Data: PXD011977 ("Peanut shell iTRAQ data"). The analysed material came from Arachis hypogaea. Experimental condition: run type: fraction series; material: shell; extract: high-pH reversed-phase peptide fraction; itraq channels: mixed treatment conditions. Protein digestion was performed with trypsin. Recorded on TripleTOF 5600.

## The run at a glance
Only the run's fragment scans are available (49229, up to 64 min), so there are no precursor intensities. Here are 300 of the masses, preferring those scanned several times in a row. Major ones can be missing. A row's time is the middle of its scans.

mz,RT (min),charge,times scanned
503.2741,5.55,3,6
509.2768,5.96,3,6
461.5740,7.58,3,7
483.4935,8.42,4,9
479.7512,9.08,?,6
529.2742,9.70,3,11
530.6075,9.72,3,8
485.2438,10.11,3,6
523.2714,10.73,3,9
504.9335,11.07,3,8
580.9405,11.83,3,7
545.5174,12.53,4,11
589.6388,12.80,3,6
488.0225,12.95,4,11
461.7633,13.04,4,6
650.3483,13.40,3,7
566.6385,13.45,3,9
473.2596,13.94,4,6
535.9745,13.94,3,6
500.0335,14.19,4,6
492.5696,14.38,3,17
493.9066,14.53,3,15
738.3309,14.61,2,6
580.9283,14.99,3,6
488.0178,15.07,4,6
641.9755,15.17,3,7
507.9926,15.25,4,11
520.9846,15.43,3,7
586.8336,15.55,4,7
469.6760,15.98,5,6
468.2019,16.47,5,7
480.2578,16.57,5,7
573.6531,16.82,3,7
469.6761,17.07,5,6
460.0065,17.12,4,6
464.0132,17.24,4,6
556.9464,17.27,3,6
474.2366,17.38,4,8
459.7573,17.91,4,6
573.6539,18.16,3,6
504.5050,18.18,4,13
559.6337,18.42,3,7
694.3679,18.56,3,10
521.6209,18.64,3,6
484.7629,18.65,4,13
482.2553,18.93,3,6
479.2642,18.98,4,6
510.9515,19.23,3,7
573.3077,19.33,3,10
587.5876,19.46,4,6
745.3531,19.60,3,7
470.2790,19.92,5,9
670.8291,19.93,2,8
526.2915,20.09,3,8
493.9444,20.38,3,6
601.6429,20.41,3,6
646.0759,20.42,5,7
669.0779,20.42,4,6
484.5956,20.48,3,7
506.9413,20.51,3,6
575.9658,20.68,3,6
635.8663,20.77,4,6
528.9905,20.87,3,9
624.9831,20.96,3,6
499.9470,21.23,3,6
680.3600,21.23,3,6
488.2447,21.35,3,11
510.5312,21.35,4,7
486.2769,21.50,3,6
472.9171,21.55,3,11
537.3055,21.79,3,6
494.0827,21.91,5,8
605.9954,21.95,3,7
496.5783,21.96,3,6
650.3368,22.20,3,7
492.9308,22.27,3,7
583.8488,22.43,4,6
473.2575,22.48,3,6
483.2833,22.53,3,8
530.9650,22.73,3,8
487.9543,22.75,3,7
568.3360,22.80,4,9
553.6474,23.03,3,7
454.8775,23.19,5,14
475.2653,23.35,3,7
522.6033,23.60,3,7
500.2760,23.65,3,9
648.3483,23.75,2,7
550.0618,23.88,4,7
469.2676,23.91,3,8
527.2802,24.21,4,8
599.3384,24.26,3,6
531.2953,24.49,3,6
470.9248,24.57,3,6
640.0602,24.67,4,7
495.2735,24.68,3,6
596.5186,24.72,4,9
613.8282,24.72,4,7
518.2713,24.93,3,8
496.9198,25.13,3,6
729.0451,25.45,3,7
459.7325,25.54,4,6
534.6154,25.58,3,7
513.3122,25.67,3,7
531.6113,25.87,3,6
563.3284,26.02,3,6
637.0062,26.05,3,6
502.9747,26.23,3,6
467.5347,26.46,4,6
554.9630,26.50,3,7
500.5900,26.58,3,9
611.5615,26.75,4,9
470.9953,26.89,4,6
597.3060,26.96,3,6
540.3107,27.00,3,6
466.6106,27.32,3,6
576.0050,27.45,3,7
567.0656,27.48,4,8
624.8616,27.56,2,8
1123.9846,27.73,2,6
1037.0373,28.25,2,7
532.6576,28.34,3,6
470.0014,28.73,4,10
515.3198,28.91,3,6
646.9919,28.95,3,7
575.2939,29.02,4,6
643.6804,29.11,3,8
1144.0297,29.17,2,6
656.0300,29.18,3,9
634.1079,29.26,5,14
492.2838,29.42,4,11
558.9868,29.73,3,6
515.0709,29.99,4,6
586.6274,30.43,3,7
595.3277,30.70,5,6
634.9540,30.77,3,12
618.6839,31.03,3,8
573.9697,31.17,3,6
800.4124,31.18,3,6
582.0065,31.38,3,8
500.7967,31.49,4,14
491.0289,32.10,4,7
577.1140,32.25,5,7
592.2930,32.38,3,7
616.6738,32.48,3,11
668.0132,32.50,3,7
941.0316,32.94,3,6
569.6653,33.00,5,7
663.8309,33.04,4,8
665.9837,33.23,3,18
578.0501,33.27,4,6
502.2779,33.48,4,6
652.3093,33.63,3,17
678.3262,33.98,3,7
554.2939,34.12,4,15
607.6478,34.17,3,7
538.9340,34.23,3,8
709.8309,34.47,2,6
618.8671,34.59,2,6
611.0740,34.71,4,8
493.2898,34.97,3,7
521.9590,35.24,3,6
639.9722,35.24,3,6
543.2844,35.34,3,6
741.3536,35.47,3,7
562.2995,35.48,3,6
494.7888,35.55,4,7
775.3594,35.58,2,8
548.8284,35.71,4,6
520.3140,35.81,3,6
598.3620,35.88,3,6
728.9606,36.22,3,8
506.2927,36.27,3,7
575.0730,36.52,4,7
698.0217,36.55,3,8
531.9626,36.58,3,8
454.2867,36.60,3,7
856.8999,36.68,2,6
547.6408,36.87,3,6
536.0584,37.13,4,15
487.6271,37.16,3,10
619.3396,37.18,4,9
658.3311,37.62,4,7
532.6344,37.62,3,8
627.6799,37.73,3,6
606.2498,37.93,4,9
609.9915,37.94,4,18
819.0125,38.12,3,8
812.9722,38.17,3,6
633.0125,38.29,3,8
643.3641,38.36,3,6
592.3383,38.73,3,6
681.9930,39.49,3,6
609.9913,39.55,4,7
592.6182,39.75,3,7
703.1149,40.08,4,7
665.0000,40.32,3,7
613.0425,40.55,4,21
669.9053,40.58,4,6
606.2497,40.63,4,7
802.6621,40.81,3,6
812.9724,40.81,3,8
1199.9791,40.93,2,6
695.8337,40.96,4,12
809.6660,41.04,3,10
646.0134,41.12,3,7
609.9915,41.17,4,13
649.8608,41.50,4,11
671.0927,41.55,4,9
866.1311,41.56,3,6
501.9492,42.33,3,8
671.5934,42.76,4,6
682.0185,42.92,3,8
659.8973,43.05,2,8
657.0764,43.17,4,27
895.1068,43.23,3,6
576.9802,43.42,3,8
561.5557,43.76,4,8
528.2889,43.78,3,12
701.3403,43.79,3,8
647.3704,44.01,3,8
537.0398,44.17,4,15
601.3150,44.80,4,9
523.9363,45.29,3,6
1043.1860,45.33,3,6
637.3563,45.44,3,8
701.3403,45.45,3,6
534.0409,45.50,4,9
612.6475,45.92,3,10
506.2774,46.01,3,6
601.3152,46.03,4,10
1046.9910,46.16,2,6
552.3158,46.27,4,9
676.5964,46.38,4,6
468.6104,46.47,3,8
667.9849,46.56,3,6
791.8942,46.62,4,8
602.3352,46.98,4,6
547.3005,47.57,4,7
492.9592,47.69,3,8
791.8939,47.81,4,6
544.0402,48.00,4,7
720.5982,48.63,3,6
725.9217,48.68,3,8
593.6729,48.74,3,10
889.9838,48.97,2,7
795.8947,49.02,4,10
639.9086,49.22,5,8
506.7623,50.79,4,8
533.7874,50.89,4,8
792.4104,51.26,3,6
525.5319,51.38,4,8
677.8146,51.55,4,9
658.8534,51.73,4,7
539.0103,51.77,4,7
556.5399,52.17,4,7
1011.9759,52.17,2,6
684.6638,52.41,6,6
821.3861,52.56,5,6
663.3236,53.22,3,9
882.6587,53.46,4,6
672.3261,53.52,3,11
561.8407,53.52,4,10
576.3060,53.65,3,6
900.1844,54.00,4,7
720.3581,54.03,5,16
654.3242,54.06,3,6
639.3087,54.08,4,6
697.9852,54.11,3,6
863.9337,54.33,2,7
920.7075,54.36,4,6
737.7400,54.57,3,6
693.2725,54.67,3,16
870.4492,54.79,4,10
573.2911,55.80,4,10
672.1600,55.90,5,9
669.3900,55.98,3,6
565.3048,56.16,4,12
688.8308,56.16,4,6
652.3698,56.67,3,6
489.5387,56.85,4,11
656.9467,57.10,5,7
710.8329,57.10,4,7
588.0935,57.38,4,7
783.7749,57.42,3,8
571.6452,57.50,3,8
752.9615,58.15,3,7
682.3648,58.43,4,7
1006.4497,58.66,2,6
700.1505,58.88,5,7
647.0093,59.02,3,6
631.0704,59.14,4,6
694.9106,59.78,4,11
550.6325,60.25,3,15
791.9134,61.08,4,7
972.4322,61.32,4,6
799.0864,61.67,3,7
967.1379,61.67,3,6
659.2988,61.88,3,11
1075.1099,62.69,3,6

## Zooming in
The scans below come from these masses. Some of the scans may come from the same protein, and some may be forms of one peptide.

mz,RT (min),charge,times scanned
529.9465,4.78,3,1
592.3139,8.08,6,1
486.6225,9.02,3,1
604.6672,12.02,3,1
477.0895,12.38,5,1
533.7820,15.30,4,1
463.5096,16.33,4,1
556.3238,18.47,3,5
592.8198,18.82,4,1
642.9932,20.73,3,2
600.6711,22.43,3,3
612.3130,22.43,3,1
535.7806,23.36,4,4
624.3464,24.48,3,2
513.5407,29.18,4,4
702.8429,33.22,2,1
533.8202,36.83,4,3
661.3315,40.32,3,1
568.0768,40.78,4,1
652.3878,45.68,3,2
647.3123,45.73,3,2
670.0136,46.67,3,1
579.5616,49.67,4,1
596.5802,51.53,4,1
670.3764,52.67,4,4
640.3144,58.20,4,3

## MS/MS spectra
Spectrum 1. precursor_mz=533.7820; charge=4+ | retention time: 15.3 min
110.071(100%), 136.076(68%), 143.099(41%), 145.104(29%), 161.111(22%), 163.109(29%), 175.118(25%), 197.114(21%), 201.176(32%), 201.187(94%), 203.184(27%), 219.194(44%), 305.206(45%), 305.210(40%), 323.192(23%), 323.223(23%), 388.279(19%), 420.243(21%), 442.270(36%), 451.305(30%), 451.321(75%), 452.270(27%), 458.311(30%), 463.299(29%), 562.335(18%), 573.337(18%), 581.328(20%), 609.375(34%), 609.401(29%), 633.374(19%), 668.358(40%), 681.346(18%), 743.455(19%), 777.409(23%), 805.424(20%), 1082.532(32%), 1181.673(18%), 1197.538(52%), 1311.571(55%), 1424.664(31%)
Fragment assignments: 110.071 = imm H; 136.076 = imm Y; 305.206 = y3^2; 305.210 = tag ion; 451.321 = y1; 452.270 = b1; 581.328 = b2; 609.375 = y3; 668.358 = b3; 805.424 = b4; 1082.532 = b6; 1197.538 = b7; 1311.571 = b8; 1424.664 = b9
Proposed sequence: [iTRAQ8plex]-FESHYNDNLVGTK[iTRAQ8plex]
Probability correct: 99%
Competing matches: none close

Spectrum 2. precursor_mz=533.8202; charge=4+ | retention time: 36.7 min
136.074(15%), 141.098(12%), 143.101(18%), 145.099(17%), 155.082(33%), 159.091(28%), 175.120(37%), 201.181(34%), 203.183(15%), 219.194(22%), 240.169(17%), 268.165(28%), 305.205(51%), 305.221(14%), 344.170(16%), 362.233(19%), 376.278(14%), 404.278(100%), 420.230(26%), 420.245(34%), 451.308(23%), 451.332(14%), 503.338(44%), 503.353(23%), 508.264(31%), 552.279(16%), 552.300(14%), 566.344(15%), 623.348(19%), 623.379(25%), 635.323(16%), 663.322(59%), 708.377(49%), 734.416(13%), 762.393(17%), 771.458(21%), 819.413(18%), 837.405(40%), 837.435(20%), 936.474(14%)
Fragment assignments: 268.165 = int(LPG); 376.278 = a1; 404.278 = b1; 451.308 = y1; 503.353 = b2; 566.344 = y2; 623.379 = y3; 734.416 = y4-NH3; 771.458 = b5-H2O
Proposed sequence: [iTRAQ8plex]-VVAQSVLPGILQGDK[iTRAQ8plex]
Probability correct: 90%
Competing matches: none close

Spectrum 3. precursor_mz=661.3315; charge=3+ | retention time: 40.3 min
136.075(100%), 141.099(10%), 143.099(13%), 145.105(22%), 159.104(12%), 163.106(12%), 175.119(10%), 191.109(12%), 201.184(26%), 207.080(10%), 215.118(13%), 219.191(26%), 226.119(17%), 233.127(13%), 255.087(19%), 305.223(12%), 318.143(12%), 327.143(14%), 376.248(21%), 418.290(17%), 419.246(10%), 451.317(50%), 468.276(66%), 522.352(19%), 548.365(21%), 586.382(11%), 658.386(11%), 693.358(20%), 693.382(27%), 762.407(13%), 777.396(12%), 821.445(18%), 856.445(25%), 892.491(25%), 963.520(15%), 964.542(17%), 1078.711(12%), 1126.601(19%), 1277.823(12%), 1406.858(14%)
Fragment assignments: 136.075 = imm Y; 175.119 = y1; 468.276 = b1; 658.386 = y5; 693.382 = b3; 821.445 = y6; 856.445 = b4; 892.491 = y7; 963.520 = y8; 1126.601 = y9
Proposed sequence: [iTRAQ8plex]-YPQYYAAYQELLR
Probability correct: 99%
Competing matches: none close

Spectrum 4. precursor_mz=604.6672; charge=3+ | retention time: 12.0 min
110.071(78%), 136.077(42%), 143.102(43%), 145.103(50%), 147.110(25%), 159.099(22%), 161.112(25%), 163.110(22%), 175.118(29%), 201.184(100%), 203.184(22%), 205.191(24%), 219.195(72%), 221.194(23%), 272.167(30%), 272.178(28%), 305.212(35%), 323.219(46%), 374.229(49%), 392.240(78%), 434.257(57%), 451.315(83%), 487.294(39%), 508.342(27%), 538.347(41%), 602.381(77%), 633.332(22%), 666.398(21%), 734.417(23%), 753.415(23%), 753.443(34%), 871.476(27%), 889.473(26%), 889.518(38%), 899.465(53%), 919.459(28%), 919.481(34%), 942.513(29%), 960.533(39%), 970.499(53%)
Fragment assignments: 305.212 = tag ion; 392.240 = b1; 451.315 = y1; 538.347 = y2; 602.381 = b3; 666.398 = y4; 753.443 = y5; 871.476 = b6-H2O; 889.473 = b6; 942.513 = b7-H2O; 960.533 = b7
Proposed sequence: [iTRAQ8plex]-SPITADAVSGASK[iTRAQ8plex]
Probability correct: 99%
Competing matches: none close

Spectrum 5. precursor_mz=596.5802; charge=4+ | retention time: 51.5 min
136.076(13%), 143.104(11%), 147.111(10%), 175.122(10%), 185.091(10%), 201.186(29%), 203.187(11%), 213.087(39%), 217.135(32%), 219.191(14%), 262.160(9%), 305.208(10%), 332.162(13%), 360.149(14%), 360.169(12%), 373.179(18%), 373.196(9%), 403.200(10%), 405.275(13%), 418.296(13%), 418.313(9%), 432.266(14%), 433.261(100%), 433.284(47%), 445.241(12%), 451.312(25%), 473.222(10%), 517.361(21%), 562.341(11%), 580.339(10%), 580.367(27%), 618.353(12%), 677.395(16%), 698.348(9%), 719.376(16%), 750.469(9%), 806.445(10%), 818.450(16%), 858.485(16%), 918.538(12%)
Fragment assignments: 405.275 = a1; 433.261 = b1; 451.312 = y1; 562.341 = y2-H2O; 580.367 = y2; 618.353 = y9-H2O^2; 677.395 = b3; 698.348 = int(PFQLPD); 750.469 = y4; 918.538 = b5
Proposed sequence: [iTRAQ8plex]-QPFQLPDFIAATGIEK[iTRAQ8plex]
Probability correct: 90%
Competing matches: none close

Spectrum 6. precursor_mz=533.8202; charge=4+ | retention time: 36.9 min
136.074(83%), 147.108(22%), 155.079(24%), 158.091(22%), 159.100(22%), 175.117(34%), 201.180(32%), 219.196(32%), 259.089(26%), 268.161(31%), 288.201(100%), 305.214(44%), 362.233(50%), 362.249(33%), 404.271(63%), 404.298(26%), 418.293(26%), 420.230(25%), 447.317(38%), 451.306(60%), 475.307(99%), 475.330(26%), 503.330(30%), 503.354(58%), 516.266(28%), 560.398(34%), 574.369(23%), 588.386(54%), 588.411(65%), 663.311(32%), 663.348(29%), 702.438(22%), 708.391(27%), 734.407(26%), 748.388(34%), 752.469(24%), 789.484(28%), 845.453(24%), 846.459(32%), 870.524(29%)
The same precursor as scan 2 and at about the same time. Shared peaks include that scan's b1, b2 and y1.
Fragment assignments: 268.161 = int(LPG); 404.271 = b1; 451.306 = y1; 475.330 = a2; 503.354 = b2; 574.369 = b3; 702.438 = b4; 734.407 = y4-NH3; 789.484 = b5; 846.459 = y5-H2O; 870.524 = b6-H2O
Proposed sequence: [iTRAQ8plex]-VVAQSVLPGILQGDK[iTRAQ8plex]
Probability correct: 90%
Competing matches: none close

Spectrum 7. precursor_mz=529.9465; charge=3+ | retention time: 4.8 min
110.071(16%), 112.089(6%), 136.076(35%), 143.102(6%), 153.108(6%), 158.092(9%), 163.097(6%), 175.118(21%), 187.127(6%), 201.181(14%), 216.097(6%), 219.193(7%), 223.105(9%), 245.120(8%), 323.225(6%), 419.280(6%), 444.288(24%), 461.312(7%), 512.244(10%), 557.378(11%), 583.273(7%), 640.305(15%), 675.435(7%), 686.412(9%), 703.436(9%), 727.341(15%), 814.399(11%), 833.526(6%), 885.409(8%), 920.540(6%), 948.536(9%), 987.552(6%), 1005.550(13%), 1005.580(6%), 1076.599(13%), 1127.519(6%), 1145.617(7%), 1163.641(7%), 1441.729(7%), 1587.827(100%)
Fragment assignments: 112.089 = imm R-NH3; 136.076 = imm Y; 158.092 = y1-NH3; 175.118 = y1; 216.097 = int(SGA); 245.120 = y2-NH3; 461.312 = b1; 512.244 = y4; 557.378 = b2-NH3; 583.273 = y5; 640.305 = y6; 675.435 = a3; 686.412 = b3-NH3; 703.436 = b3; 727.341 = y7; 885.409 = y9; 920.540 = a6; 948.536 = b6; 987.552 = b7-H2O; 1005.550 = b7; 1076.599 = b8; 1127.519 = y11; 1145.617 = b9-H2O; 1163.641 = b9; 1587.827 = parent
Proposed sequence: [iTRAQ8plex]-RLEASSGASYSR
Probability correct: 99%
Competing matches: none close

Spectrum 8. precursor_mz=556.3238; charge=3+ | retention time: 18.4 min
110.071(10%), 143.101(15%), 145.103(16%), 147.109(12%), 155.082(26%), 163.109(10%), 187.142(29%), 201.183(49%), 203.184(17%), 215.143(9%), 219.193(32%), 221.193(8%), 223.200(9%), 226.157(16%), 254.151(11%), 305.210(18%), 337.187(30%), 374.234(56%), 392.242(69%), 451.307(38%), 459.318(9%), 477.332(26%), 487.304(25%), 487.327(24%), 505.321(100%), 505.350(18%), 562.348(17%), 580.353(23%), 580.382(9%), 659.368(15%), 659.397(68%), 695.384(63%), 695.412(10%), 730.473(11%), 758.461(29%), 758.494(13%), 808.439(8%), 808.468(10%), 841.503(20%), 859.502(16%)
Fragment assignments: 155.082 = int(PG); 226.157 = y1^2; 254.151 = int(PGV); 305.210 = tag ion; 392.242 = b1; 451.307 = y1; 477.332 = a2; 487.327 = b2-H2O; 505.321 = b2; 562.348 = y2-H2O; 580.353 = y2; 659.397 = b4; 695.384 = y3; 730.473 = a5; 758.461 = b5; 808.468 = y4; 841.503 = b6-H2O; 859.502 = b6
Proposed sequence: [iTRAQ8plex]-SLPGVTIDEK[iTRAQ8plex]
Probability correct: 99%
Competing matches: none close

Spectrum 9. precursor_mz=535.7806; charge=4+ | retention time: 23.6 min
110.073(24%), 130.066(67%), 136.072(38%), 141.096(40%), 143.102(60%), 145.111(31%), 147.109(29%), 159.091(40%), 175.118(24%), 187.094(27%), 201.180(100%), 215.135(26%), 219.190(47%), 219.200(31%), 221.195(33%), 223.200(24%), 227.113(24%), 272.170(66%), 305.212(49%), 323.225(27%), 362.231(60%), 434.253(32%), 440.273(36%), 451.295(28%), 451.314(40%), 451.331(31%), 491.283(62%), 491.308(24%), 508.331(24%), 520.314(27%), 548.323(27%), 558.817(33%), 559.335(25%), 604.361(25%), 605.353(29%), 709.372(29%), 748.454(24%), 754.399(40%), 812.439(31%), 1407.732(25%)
Fragment assignments: 159.091 = imm W; 175.118 = y1; 272.170 = y2; 305.212 = tag ion; 491.283 = b1; 604.361 = b2; 1407.732 = y9
Proposed sequence: [iTRAQ8plex]-WIEFDDDNPK[iTRAQ8plex]PR
Probability correct: 90%
Competing matches: none close

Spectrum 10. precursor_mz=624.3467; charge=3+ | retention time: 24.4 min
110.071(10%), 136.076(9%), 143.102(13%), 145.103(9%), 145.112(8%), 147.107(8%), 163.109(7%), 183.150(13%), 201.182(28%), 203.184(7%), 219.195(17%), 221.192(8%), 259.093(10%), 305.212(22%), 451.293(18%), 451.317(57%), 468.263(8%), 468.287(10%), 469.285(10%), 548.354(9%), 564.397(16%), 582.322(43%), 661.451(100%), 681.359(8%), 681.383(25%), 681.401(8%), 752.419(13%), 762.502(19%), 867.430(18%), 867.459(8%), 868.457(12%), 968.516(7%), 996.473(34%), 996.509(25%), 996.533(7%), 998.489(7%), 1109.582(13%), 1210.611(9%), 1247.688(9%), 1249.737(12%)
Fragment assignments: 136.076 = imm Y; 305.212 = tag ion; 451.317 = y1; 468.287 = b1; 564.397 = y2; 582.322 = b2; 661.451 = y3; 681.383 = b3; 752.419 = b4; 762.502 = y4; 867.459 = b5; 996.509 = b6; 1109.582 = b7; 1210.611 = b8
Proposed sequence: [iTRAQ8plex]-YNVADEITPIK[iTRAQ8plex]
Probability correct: 99%
Competing matches: none close

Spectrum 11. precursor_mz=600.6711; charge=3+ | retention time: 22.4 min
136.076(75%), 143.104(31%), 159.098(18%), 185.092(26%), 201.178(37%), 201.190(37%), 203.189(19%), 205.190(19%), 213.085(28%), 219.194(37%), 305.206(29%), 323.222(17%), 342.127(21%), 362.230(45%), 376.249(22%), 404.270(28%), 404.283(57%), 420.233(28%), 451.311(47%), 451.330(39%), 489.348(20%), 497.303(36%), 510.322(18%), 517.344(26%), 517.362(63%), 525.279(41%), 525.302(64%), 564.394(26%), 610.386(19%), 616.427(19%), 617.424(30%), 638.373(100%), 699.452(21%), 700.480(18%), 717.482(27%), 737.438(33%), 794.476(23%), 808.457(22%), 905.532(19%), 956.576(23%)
Fragment assignments: 136.076 = imm Y; 305.206 = tag ion; 342.127 = int(PDE); 362.230 = b1; 451.311 = y1; 497.303 = a2; 525.279 = b2; 564.394 = y2; 610.386 = a3; 638.373 = b3; 737.438 = b4; 794.476 = b5; 808.457 = y4
Proposed sequence: [iTRAQ8plex]-GYLVGTPDELK[iTRAQ8plex]
Probability correct: 99%
Competing matches: none close

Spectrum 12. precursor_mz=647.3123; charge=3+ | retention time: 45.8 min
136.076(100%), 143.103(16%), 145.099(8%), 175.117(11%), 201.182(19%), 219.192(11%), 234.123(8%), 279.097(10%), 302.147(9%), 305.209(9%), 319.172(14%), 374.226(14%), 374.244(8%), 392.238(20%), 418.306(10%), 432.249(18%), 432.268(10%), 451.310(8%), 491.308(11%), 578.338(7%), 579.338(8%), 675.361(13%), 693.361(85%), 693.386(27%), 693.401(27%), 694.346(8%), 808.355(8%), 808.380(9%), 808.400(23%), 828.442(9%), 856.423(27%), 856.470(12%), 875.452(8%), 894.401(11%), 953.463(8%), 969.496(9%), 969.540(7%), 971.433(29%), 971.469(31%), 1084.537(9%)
Fragment assignments: none
Proposed sequence: unassigned

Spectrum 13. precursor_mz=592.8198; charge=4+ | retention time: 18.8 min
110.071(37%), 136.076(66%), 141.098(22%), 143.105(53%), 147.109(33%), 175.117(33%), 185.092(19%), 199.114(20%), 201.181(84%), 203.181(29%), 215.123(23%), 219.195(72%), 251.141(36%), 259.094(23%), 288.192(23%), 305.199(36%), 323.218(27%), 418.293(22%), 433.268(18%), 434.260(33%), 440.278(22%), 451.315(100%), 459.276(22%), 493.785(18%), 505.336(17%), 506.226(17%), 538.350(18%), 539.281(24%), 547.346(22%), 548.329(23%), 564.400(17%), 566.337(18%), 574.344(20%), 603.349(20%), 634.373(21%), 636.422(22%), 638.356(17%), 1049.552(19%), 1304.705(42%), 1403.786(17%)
Fragment assignments: 451.315 = y1; 459.276 = b7^2; 538.350 = y2; 539.281 = b8^2; 1304.705 = b10; 1403.786 = b11
Proposed sequence: [iTRAQ8plex]-RGALGGTC[Carbamidomethyl]LNVGC[Carbamidomethyl]IPSK[iTRAQ8plex]
Probability correct: 90%
Competing matches: none close

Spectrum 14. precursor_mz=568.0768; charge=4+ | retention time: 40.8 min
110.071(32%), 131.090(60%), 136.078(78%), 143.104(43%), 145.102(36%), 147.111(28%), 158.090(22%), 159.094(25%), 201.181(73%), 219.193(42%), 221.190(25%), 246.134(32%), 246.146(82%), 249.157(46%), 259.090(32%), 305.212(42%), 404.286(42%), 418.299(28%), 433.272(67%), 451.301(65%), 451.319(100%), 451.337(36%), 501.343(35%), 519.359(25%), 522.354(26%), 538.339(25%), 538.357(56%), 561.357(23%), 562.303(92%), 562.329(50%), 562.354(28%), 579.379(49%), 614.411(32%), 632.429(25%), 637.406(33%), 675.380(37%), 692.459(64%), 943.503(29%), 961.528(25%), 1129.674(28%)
Fragment assignments: 136.078 = imm Y; 305.212 = tag ion; 433.272 = b1; 451.319 = y1; 562.354 = y2-NH3; 579.379 = y2; 692.459 = y3; 943.503 = b7-H2O; 961.528 = b7
Proposed sequence: [iTRAQ8plex]-QELAGTGIYLNILQK[iTRAQ8plex]
Probability correct: 99%
Competing matches: none close

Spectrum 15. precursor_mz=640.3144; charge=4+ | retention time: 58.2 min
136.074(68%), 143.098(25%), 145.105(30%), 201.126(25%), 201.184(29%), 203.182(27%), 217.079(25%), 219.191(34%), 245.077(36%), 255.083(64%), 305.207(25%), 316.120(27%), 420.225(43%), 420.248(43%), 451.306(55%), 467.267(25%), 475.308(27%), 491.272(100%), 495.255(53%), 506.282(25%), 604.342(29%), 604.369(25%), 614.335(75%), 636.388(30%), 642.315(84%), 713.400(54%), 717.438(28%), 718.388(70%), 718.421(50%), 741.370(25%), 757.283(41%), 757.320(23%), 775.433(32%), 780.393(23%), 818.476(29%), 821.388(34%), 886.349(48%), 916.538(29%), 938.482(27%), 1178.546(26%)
Fragment assignments: 305.207 = tag ion; 420.248 = b1; 491.272 = b2; 604.369 = b3; 718.388 = b4; 757.320 = y6; 886.349 = y7; 916.538 = b6
Proposed sequence: [iTRAQ8plex]-DAINVVLTSADVAVEGFC[Carbamidomethyl]MSR
Probability correct: 90%
Competing matches: none close

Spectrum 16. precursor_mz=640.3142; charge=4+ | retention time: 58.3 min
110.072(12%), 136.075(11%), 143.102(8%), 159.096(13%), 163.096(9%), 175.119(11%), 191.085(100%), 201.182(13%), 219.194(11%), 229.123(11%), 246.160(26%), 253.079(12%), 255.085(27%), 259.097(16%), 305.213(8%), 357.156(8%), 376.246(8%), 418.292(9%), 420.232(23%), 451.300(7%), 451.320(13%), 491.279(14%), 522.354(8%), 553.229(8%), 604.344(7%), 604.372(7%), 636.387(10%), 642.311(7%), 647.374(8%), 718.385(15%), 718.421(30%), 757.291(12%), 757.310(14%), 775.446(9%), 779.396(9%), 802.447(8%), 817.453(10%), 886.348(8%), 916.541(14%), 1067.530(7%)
Same precursor as scan 15 and at about the same time. Recurring here: scan 15's b2, b3, b6, y6 and y7.
Fragment assignments: 175.119 = y1; 305.213 = tag ion; 420.232 = b1; 491.279 = b2; 553.229 = y4; 604.372 = b3; 718.421 = b4; 757.310 = y6; 817.453 = b5; 886.348 = y7; 916.541 = b6
Proposed sequence: [iTRAQ8plex]-DAINVVLTSADVAVEGFC[Carbamidomethyl]MSR
Probability correct: 99%
Competing matches: none close

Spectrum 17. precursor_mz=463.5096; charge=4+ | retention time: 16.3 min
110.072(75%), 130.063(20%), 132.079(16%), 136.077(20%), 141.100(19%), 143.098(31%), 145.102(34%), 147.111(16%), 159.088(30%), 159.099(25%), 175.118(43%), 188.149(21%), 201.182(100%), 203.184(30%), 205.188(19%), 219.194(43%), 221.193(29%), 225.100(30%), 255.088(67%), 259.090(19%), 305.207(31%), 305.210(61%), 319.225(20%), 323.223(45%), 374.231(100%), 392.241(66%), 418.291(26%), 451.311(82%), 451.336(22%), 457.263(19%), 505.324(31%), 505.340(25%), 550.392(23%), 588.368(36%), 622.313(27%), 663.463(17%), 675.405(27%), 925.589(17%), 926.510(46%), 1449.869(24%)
Fragment assignments: 110.072 = imm H; 159.088 = imm W; 305.210 = tag ion; 392.241 = b1; 451.311 = y1; 505.324 = b2; 588.368 = y2; 675.405 = y3
Proposed sequence: [iTRAQ8plex]-SLVEWEQSHK[iTRAQ8plex]
Probability correct: 99%
Competing matches: none close

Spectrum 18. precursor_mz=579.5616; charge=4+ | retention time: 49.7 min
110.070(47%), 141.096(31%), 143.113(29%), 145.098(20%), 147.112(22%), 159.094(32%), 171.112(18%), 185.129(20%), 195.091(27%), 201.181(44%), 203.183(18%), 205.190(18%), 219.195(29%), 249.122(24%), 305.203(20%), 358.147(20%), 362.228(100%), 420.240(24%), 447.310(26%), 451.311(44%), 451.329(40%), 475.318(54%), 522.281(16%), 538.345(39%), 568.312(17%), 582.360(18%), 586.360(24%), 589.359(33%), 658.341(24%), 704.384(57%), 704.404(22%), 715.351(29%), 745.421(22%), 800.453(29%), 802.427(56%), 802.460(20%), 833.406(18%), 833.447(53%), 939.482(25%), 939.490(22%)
Fragment assignments: 110.070 = imm H; 171.112 = int(AV); 185.129 = int(LA); 195.091 = int(HG); 358.147 = int(HGY); 362.228 = b1; 447.310 = a2; 451.311 = y1; 475.318 = b2; 582.360 = y2; 589.359 = b3; 704.384 = b4; 745.421 = y3; 802.460 = y4; 833.447 = b5; 939.490 = y5
Proposed sequence: [iTRAQ8plex]-GINDELAVFLHGYMK[iTRAQ8plex]
Probability correct: 99%
Competing matches: none close

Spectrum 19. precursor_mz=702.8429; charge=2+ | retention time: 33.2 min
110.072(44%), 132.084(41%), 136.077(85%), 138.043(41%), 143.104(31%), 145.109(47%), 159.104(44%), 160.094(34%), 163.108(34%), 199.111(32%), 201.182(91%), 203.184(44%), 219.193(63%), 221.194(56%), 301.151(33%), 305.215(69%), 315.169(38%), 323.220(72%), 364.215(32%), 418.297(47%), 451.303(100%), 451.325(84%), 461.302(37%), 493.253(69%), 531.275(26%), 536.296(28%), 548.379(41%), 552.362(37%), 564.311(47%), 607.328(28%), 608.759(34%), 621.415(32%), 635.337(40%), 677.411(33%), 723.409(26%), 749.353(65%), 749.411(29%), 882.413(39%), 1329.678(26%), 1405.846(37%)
Fragment assignments: none
Proposed sequence: no confident match

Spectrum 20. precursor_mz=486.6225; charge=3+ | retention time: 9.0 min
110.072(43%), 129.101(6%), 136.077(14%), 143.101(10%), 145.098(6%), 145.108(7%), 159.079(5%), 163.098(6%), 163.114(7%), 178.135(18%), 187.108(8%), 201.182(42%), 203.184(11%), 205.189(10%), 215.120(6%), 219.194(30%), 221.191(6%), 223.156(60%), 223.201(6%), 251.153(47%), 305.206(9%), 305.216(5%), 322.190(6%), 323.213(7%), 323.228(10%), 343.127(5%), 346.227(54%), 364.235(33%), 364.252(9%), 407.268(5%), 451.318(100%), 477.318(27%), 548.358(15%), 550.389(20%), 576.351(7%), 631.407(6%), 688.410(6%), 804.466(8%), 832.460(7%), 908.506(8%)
Fragment assignments: 110.072 = imm H; 159.079 = int(TG); 223.156 = a2; 251.153 = b2; 305.216 = tag ion; 346.227 = b3-H2O; 364.235 = b3; 451.318 = y1; 477.318 = b4; 548.358 = b5; 550.389 = y2; 631.407 = b6-H2O; 688.410 = b7-H2O; 908.506 = b9
Proposed sequence: HIIIATGSDVK[iTRAQ8plex]
Probability correct: 99%
Competing matches: none close

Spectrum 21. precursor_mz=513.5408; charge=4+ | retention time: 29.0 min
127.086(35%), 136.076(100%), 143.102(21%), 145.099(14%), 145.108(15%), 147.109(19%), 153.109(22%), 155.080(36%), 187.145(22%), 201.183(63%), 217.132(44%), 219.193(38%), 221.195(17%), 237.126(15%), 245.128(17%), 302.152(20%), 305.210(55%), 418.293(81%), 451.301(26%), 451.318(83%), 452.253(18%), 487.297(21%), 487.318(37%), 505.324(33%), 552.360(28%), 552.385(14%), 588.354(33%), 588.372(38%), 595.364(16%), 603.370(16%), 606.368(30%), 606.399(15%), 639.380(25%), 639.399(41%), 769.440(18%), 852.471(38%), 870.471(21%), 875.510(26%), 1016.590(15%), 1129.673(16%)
Fragment assignments: 127.086 = int(GP-CO); 136.076 = imm Y; 155.080 = int(GP); 217.132 = int(PF-CO); 245.128 = int(PF); 302.152 = int(GPF); 305.210 = tag ion; 418.293 = b1; 451.318 = y1; 487.318 = b2-H2O; 505.324 = b2; 552.360 = y2; 588.372 = b3-H2O; 606.368 = b3; 639.399 = y3; 769.440 = b4; 852.471 = b5-H2O; 870.471 = b5
Proposed sequence: [iTRAQ8plex]-ISTYTIGPFQSTK[iTRAQ8plex]
Probability correct: 99%
Competing matches: none close

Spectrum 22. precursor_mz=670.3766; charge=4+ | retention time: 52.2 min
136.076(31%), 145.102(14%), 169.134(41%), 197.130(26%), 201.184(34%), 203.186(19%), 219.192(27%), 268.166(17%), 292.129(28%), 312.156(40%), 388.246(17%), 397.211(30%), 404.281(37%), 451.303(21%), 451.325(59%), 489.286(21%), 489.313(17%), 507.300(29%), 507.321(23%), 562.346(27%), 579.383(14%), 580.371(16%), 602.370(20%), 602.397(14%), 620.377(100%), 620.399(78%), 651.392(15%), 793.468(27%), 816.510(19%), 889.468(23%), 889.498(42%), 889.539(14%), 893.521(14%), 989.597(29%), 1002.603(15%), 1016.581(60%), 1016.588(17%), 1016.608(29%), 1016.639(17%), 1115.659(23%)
Fragment assignments: 136.076 = imm Y; 268.166 = int(PVA); 292.129 = int(YGA); 312.156 = int(PVD); 388.246 = y4-H2O^2; 397.211 = int(PVAE); 451.325 = y1; 489.286 = b2-H2O; 507.300 = b2; 562.346 = y2-NH3; 579.383 = y2; 602.370 = b3-H2O; 620.399 = b3; 651.392 = y10^2; 793.468 = y4; 816.510 = b5; 893.521 = parent^3; 989.597 = y6; 1016.588 = b7; 1115.659 = b8
Proposed sequence: [iTRAQ8plex]-TTIPVAEVVYGALAPVDVQK[iTRAQ8plex]
Probability correct: 99%
Competing matches: none close

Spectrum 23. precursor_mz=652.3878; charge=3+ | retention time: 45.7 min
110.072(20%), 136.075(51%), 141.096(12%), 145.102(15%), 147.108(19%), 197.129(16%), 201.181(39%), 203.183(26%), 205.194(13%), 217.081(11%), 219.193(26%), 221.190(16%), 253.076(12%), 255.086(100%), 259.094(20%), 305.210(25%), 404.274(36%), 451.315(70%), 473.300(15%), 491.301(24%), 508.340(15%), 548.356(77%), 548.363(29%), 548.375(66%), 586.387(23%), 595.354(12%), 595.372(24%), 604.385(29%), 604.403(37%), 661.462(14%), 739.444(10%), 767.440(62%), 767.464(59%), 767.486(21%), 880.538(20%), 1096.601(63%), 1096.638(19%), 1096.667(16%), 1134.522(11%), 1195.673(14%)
Fragment assignments: 136.075 = imm Y; 217.081 = int(TD); 305.210 = tag ion; 404.274 = b1; 451.315 = y1; 473.300 = b2-H2O; 491.301 = b2; 548.375 = y2; 586.387 = b3-H2O; 604.403 = b3; 661.462 = y3; 767.464 = b4; 880.538 = b5; 1096.601 = b7; 1195.673 = b8
Proposed sequence: [iTRAQ8plex]-VSLYLTDVVLPK[iTRAQ8plex]
Probability correct: 99%
Competing matches: none close

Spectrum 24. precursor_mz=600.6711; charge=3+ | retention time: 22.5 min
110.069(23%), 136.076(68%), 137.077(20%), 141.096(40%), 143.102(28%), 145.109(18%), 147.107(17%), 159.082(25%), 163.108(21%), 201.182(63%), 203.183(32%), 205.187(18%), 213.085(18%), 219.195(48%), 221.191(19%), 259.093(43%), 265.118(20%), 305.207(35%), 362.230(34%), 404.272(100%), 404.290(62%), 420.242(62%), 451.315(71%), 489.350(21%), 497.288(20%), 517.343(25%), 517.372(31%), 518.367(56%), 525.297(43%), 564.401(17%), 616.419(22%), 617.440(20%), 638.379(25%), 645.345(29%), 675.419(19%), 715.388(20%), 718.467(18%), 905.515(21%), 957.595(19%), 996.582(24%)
Same precursor as scan 11 and at about the same time. Shared peaks include that scan's b1, b3, y1 and y2.
Fragment assignments: 136.076 = imm Y; 137.077 = imm Y isotope; 305.207 = tag ion; 362.230 = b1; 451.315 = y1; 497.288 = a2; 525.297 = b2; 564.401 = y2; 638.379 = b3; 675.419 = y3-H2O; 905.515 = y5
Proposed sequence: [iTRAQ8plex]-GYLVGTPDELK[iTRAQ8plex]
Probability correct: 99%
Competing matches: none close

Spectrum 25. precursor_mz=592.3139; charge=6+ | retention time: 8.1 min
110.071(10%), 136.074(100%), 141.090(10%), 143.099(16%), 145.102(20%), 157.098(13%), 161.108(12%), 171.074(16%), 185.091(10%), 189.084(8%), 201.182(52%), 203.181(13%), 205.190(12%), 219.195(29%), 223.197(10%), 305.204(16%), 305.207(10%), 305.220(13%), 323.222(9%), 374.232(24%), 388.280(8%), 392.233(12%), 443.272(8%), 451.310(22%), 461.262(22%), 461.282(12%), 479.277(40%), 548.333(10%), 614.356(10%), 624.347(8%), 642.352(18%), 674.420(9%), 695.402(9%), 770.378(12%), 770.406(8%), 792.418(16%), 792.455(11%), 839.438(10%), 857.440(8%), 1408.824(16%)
Fragment assignments: 136.074 = imm Y; 157.098 = int(PS-CO); 171.074 = int(ST-H2O); 185.091 = int(PS); 189.084 = int(ST); 305.220 = tag ion; 392.233 = b1; 451.310 = y1; 461.262 = b2-H2O; 479.277 = b2; 548.333 = y2-H2O; 614.356 = y8^3; 624.347 = b3-H2O; 642.352 = b3; 674.420 = int(PSGK[iTRAQ8plex]); 695.402 = y3; 770.406 = b4; 792.455 = y4; 839.438 = b5-H2O; 857.440 = b5; 1408.824 = y7
Proposed sequence: [iTRAQ8plex]-SSYQSSTTSYAPSGK[iTRAQ8plex]PSK[iTRAQ8plex]PEDK[iTRAQ8plex]
Probability correct: 90%
Competing matches: none close

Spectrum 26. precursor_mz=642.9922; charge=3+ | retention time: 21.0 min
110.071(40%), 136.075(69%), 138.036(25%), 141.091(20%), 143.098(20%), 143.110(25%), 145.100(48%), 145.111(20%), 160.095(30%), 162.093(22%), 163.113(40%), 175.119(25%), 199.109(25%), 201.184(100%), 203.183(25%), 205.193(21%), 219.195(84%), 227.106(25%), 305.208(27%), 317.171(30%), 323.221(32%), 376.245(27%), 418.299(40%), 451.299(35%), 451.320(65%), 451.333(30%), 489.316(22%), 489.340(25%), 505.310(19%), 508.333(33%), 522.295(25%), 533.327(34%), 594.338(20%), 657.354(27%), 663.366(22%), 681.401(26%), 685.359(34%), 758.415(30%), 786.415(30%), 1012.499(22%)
Fragment assignments: none
Proposed sequence: none found

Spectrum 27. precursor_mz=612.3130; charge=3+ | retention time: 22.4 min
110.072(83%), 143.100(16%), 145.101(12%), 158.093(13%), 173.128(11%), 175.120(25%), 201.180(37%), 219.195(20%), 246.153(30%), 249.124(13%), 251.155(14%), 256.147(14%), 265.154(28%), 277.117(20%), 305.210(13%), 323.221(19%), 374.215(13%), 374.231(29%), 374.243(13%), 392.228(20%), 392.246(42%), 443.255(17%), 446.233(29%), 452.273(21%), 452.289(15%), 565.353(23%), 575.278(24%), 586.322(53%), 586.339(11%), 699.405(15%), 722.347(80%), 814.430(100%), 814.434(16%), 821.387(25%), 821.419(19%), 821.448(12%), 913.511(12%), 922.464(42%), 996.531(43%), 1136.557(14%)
Fragment assignments: 110.072 = imm H; 158.093 = y1-NH3; 175.120 = y1; 246.153 = y2; 249.124 = int(FE-CO); 256.147 = b2-H2O^2; 265.154 = b2^2; 277.117 = int(FE); 305.210 = tag ion; 392.246 = b1; 446.233 = y4; 575.278 = y5; 586.322 = b3; 699.405 = b4; 722.347 = y6; 814.434 = b5; 821.419 = y7; 913.511 = b6; 922.464 = y8; 996.531 = b7-H2O; 1136.557 = y10
Proposed sequence: [iTRAQ8plex]-SHGLDVTVFEAEAR
Probability correct: 99%
Competing matches: none close

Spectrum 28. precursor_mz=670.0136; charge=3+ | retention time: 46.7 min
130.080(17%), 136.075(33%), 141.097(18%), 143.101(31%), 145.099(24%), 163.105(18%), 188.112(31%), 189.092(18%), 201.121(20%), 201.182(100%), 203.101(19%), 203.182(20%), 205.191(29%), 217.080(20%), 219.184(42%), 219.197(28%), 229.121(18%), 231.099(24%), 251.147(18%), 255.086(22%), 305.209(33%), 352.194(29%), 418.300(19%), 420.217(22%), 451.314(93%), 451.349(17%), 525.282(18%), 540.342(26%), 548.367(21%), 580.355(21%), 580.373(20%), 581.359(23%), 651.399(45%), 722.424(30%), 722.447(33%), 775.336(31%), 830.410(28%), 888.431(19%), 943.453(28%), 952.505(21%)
Fragment assignments: 305.209 = tag ion; 451.314 = y1; 580.355 = y2; 581.359 = y8-NH3^2; 651.399 = y3; 722.424 = y4; 830.410 = b8; 943.453 = b9; 952.505 = y6
Proposed sequence: VSLSEAENLITEAAEK[iTRAQ8plex]
Probability correct: 90%
Competing matches: none close

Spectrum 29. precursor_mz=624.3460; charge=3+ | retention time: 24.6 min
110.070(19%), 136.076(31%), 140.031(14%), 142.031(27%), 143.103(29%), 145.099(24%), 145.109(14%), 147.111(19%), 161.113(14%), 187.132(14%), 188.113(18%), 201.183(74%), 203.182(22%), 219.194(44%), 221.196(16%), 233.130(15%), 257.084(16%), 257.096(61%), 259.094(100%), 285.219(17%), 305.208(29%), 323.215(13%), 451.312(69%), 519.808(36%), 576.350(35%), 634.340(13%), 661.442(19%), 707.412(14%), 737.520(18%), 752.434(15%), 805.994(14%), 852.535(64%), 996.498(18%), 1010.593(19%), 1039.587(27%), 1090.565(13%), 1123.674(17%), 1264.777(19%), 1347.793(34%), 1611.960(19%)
Same precursor as scan 10 and at about the same time. Recurring here: scan 10's b4, b6, y1 and y3.
Fragment assignments: 136.076 = imm Y; 305.208 = tag ion; 451.312 = y1; 661.442 = y3; 752.434 = b4; 996.498 = b6
Proposed sequence: [iTRAQ8plex]-YNVADEITPIK[iTRAQ8plex]
Probability correct: 85%
Competing matches: [iTRAQ8plex]-ATVIDGDELTTK[iTRAQ8plex] (prob. 5%)

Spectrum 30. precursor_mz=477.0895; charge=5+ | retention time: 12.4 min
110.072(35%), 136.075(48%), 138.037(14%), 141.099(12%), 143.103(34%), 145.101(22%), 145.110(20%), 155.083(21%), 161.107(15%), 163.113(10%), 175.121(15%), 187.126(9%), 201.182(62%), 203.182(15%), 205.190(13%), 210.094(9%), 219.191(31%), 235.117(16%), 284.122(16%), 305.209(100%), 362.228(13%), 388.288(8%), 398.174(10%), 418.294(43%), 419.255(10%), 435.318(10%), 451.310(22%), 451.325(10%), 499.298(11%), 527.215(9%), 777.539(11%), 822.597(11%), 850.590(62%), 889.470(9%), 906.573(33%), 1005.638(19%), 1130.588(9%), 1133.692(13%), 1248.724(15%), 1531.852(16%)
Fragment assignments: 175.121 = y1; 284.122 = int(PGE); 305.209 = tag ion; 398.174 = int(PGEN); 418.294 = b1; 527.215 = int(PGENE); 777.539 = y4; 822.597 = a2; 850.590 = b2; 906.573 = y5; 1005.638 = y6; 1133.692 = b5; 1248.724 = y8; 1531.852 = y11
Proposed sequence: [iTRAQ8plex]-LK[iTRAQ8plex]PGENEVEGLK[iTRAQ8plex]R
Probability correct: 99%
Competing matches: none close

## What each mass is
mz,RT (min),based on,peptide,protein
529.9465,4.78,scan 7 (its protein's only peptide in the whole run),[iTRAQ8plex]-RLEASSGASYSR,Peroxisomal membrane protein PEX14 (A0A6B9V3T1) (rests on one peptide)
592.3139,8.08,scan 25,[iTRAQ8plex]-SSYQSSTTSYAPSGK[iTRAQ8plex]PSK[iTRAQ8plex]PEDK[iTRAQ8plex],TOM1-like protein (A0A445CVN0)
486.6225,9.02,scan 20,HIIIATGSDVK[iTRAQ8plex],Dihydrolipoyl dehydrogenase (A0A445AW73)
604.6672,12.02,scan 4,[iTRAQ8plex]-SPITADAVSGASK[iTRAQ8plex],Peptidase S9 prolyl oligopeptidase catalytic domain-containing protein (A0A445EWY5)
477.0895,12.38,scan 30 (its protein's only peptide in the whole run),[iTRAQ8plex]-LK[iTRAQ8plex]PGENEVEGLK[iTRAQ8plex]R,Pre-mRNA cleavage factor Im 25 kDa subunit (A0A445BFZ9) (rests on one peptide)
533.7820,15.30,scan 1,[iTRAQ8plex]-FESHYNDNLVGTK[iTRAQ8plex],Peptidase S9 prolyl oligopeptidase catalytic domain-containing protein (A0A445EWY5)
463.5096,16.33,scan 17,[iTRAQ8plex]-SLVEWEQSHK[iTRAQ8plex],SEC7 domain-containing protein (A0A444ZAW5)
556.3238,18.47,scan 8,[iTRAQ8plex]-SLPGVTIDEK[iTRAQ8plex],Dihydrolipoyl dehydrogenase (A0A445AW73)
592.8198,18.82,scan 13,[iTRAQ8plex]-RGALGGTC[Carbamidomethyl]LNVGC[Carbamidomethyl]IPSK[iTRAQ8plex],Dihydrolipoyl dehydrogenase (A0A445AW73)
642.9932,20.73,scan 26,no label,-
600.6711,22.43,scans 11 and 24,[iTRAQ8plex]-GYLVGTPDELK[iTRAQ8plex],2-hydroxyacyl-CoA lyase (A0A444YYV3)
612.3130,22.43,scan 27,[iTRAQ8plex]-SHGLDVTVFEAEAR,Protoporphyrinogen oxidase (A0A444YSV7)
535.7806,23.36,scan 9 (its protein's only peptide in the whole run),[iTRAQ8plex]-WIEFDDDNPK[iTRAQ8plex]PR,UCH6 (rests on one peptide)
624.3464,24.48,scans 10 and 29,[iTRAQ8plex]-YNVADEITPIK[iTRAQ8plex],Peptidase S9 prolyl oligopeptidase catalytic domain-containing protein (A0A445EWY5)
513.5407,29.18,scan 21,[iTRAQ8plex]-ISTYTIGPFQSTK[iTRAQ8plex],Uncharacterized protein (A0A445CIH8)
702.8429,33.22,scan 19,no label,-
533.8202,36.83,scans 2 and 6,[iTRAQ8plex]-VVAQSVLPGILQGDK[iTRAQ8plex],Clustered mitochondria protein homolog (A0A445BZL8)
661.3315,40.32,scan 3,[iTRAQ8plex]-YPQYYAAYQELLR,TOM1-like protein (A0A445CVN0)
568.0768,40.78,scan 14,[iTRAQ8plex]-QELAGTGIYLNILQK[iTRAQ8plex],SEC7 domain-containing protein (A0A444ZAW5)
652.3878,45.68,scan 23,[iTRAQ8plex]-VSLYLTDVVLPK[iTRAQ8plex],Clustered mitochondria protein homolog (A0A445BZL8)
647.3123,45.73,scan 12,no label,-
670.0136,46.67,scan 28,VSLSEAENLITEAAEK[iTRAQ8plex],2-hydroxyacyl-CoA lyase (A0A444YYV3)
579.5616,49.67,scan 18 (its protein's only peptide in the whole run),[iTRAQ8plex]-GINDELAVFLHGYMK[iTRAQ8plex],Mitochondrial glycoprotein (A0A444XBW0) (rests on one peptide)
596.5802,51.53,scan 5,[iTRAQ8plex]-QPFQLPDFIAATGIEK[iTRAQ8plex],PSP proline-rich domain-containing protein (A0A444WYE0)
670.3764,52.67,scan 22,[iTRAQ8plex]-TTIPVAEVVYGALAPVDVQK[iTRAQ8plex],Uncharacterized protein (A0A445CIH8)
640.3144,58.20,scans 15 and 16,[iTRAQ8plex]-DAINVVLTSADVAVEGFC[Carbamidomethyl]MSR,Protein EXORDIUM (A0A445C9I2)

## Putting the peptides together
- Scans 1, 4, 10 and 29: 3 peptides of Peptidase S9 prolyl oligopeptidase catalytic domain-containing protein (Ahy_A01g004743, A0A445EWY5). These scans cover residues 18-30, 562-574 and 659-669 of its 675 residues.
- Scans 2, 6 and 23: 2 peptides of Clustered mitochondria protein homolog (Ahy_A08g040321, A0A445BZL8). These scans cover residues 576-590 and 786-797 of its 1419 residues.
- Scans 3 and 25: 2 peptides of TOM1-like protein (Ahy_A06g030250, A0A445CVN0). These scans cover residues 120-132 and 631-652 of its 675 residues.
- Scans 8, 13 and 20: 3 peptides of Dihydrolipoyl dehydrogenase (Ahy_B01g055422, A0A445AW73). These scans cover residues 77-93 and 181-201 of its 509 residues.
- Scans 11, 24 and 28: 2 peptides of 2-hydroxyacyl-CoA lyase (Ahy_B05g074426, A0A444YYV3). These scans cover residues 170-185 and 526-536 of its 570 residues.
- Scans 14 and 17: 2 peptides of SEC7 domain-containing protein (Ahy_B04g068880, A0A444ZAW5). These scans cover residues 531-540 and 1615-1629 of its 1757 residues.
- Scans 21 and 22: 2 peptides of Uncharacterized protein (Ahy_A07g037359, A0A445CIH8). These scans cover residues 462-474 and 592-611 of its 1769 residues.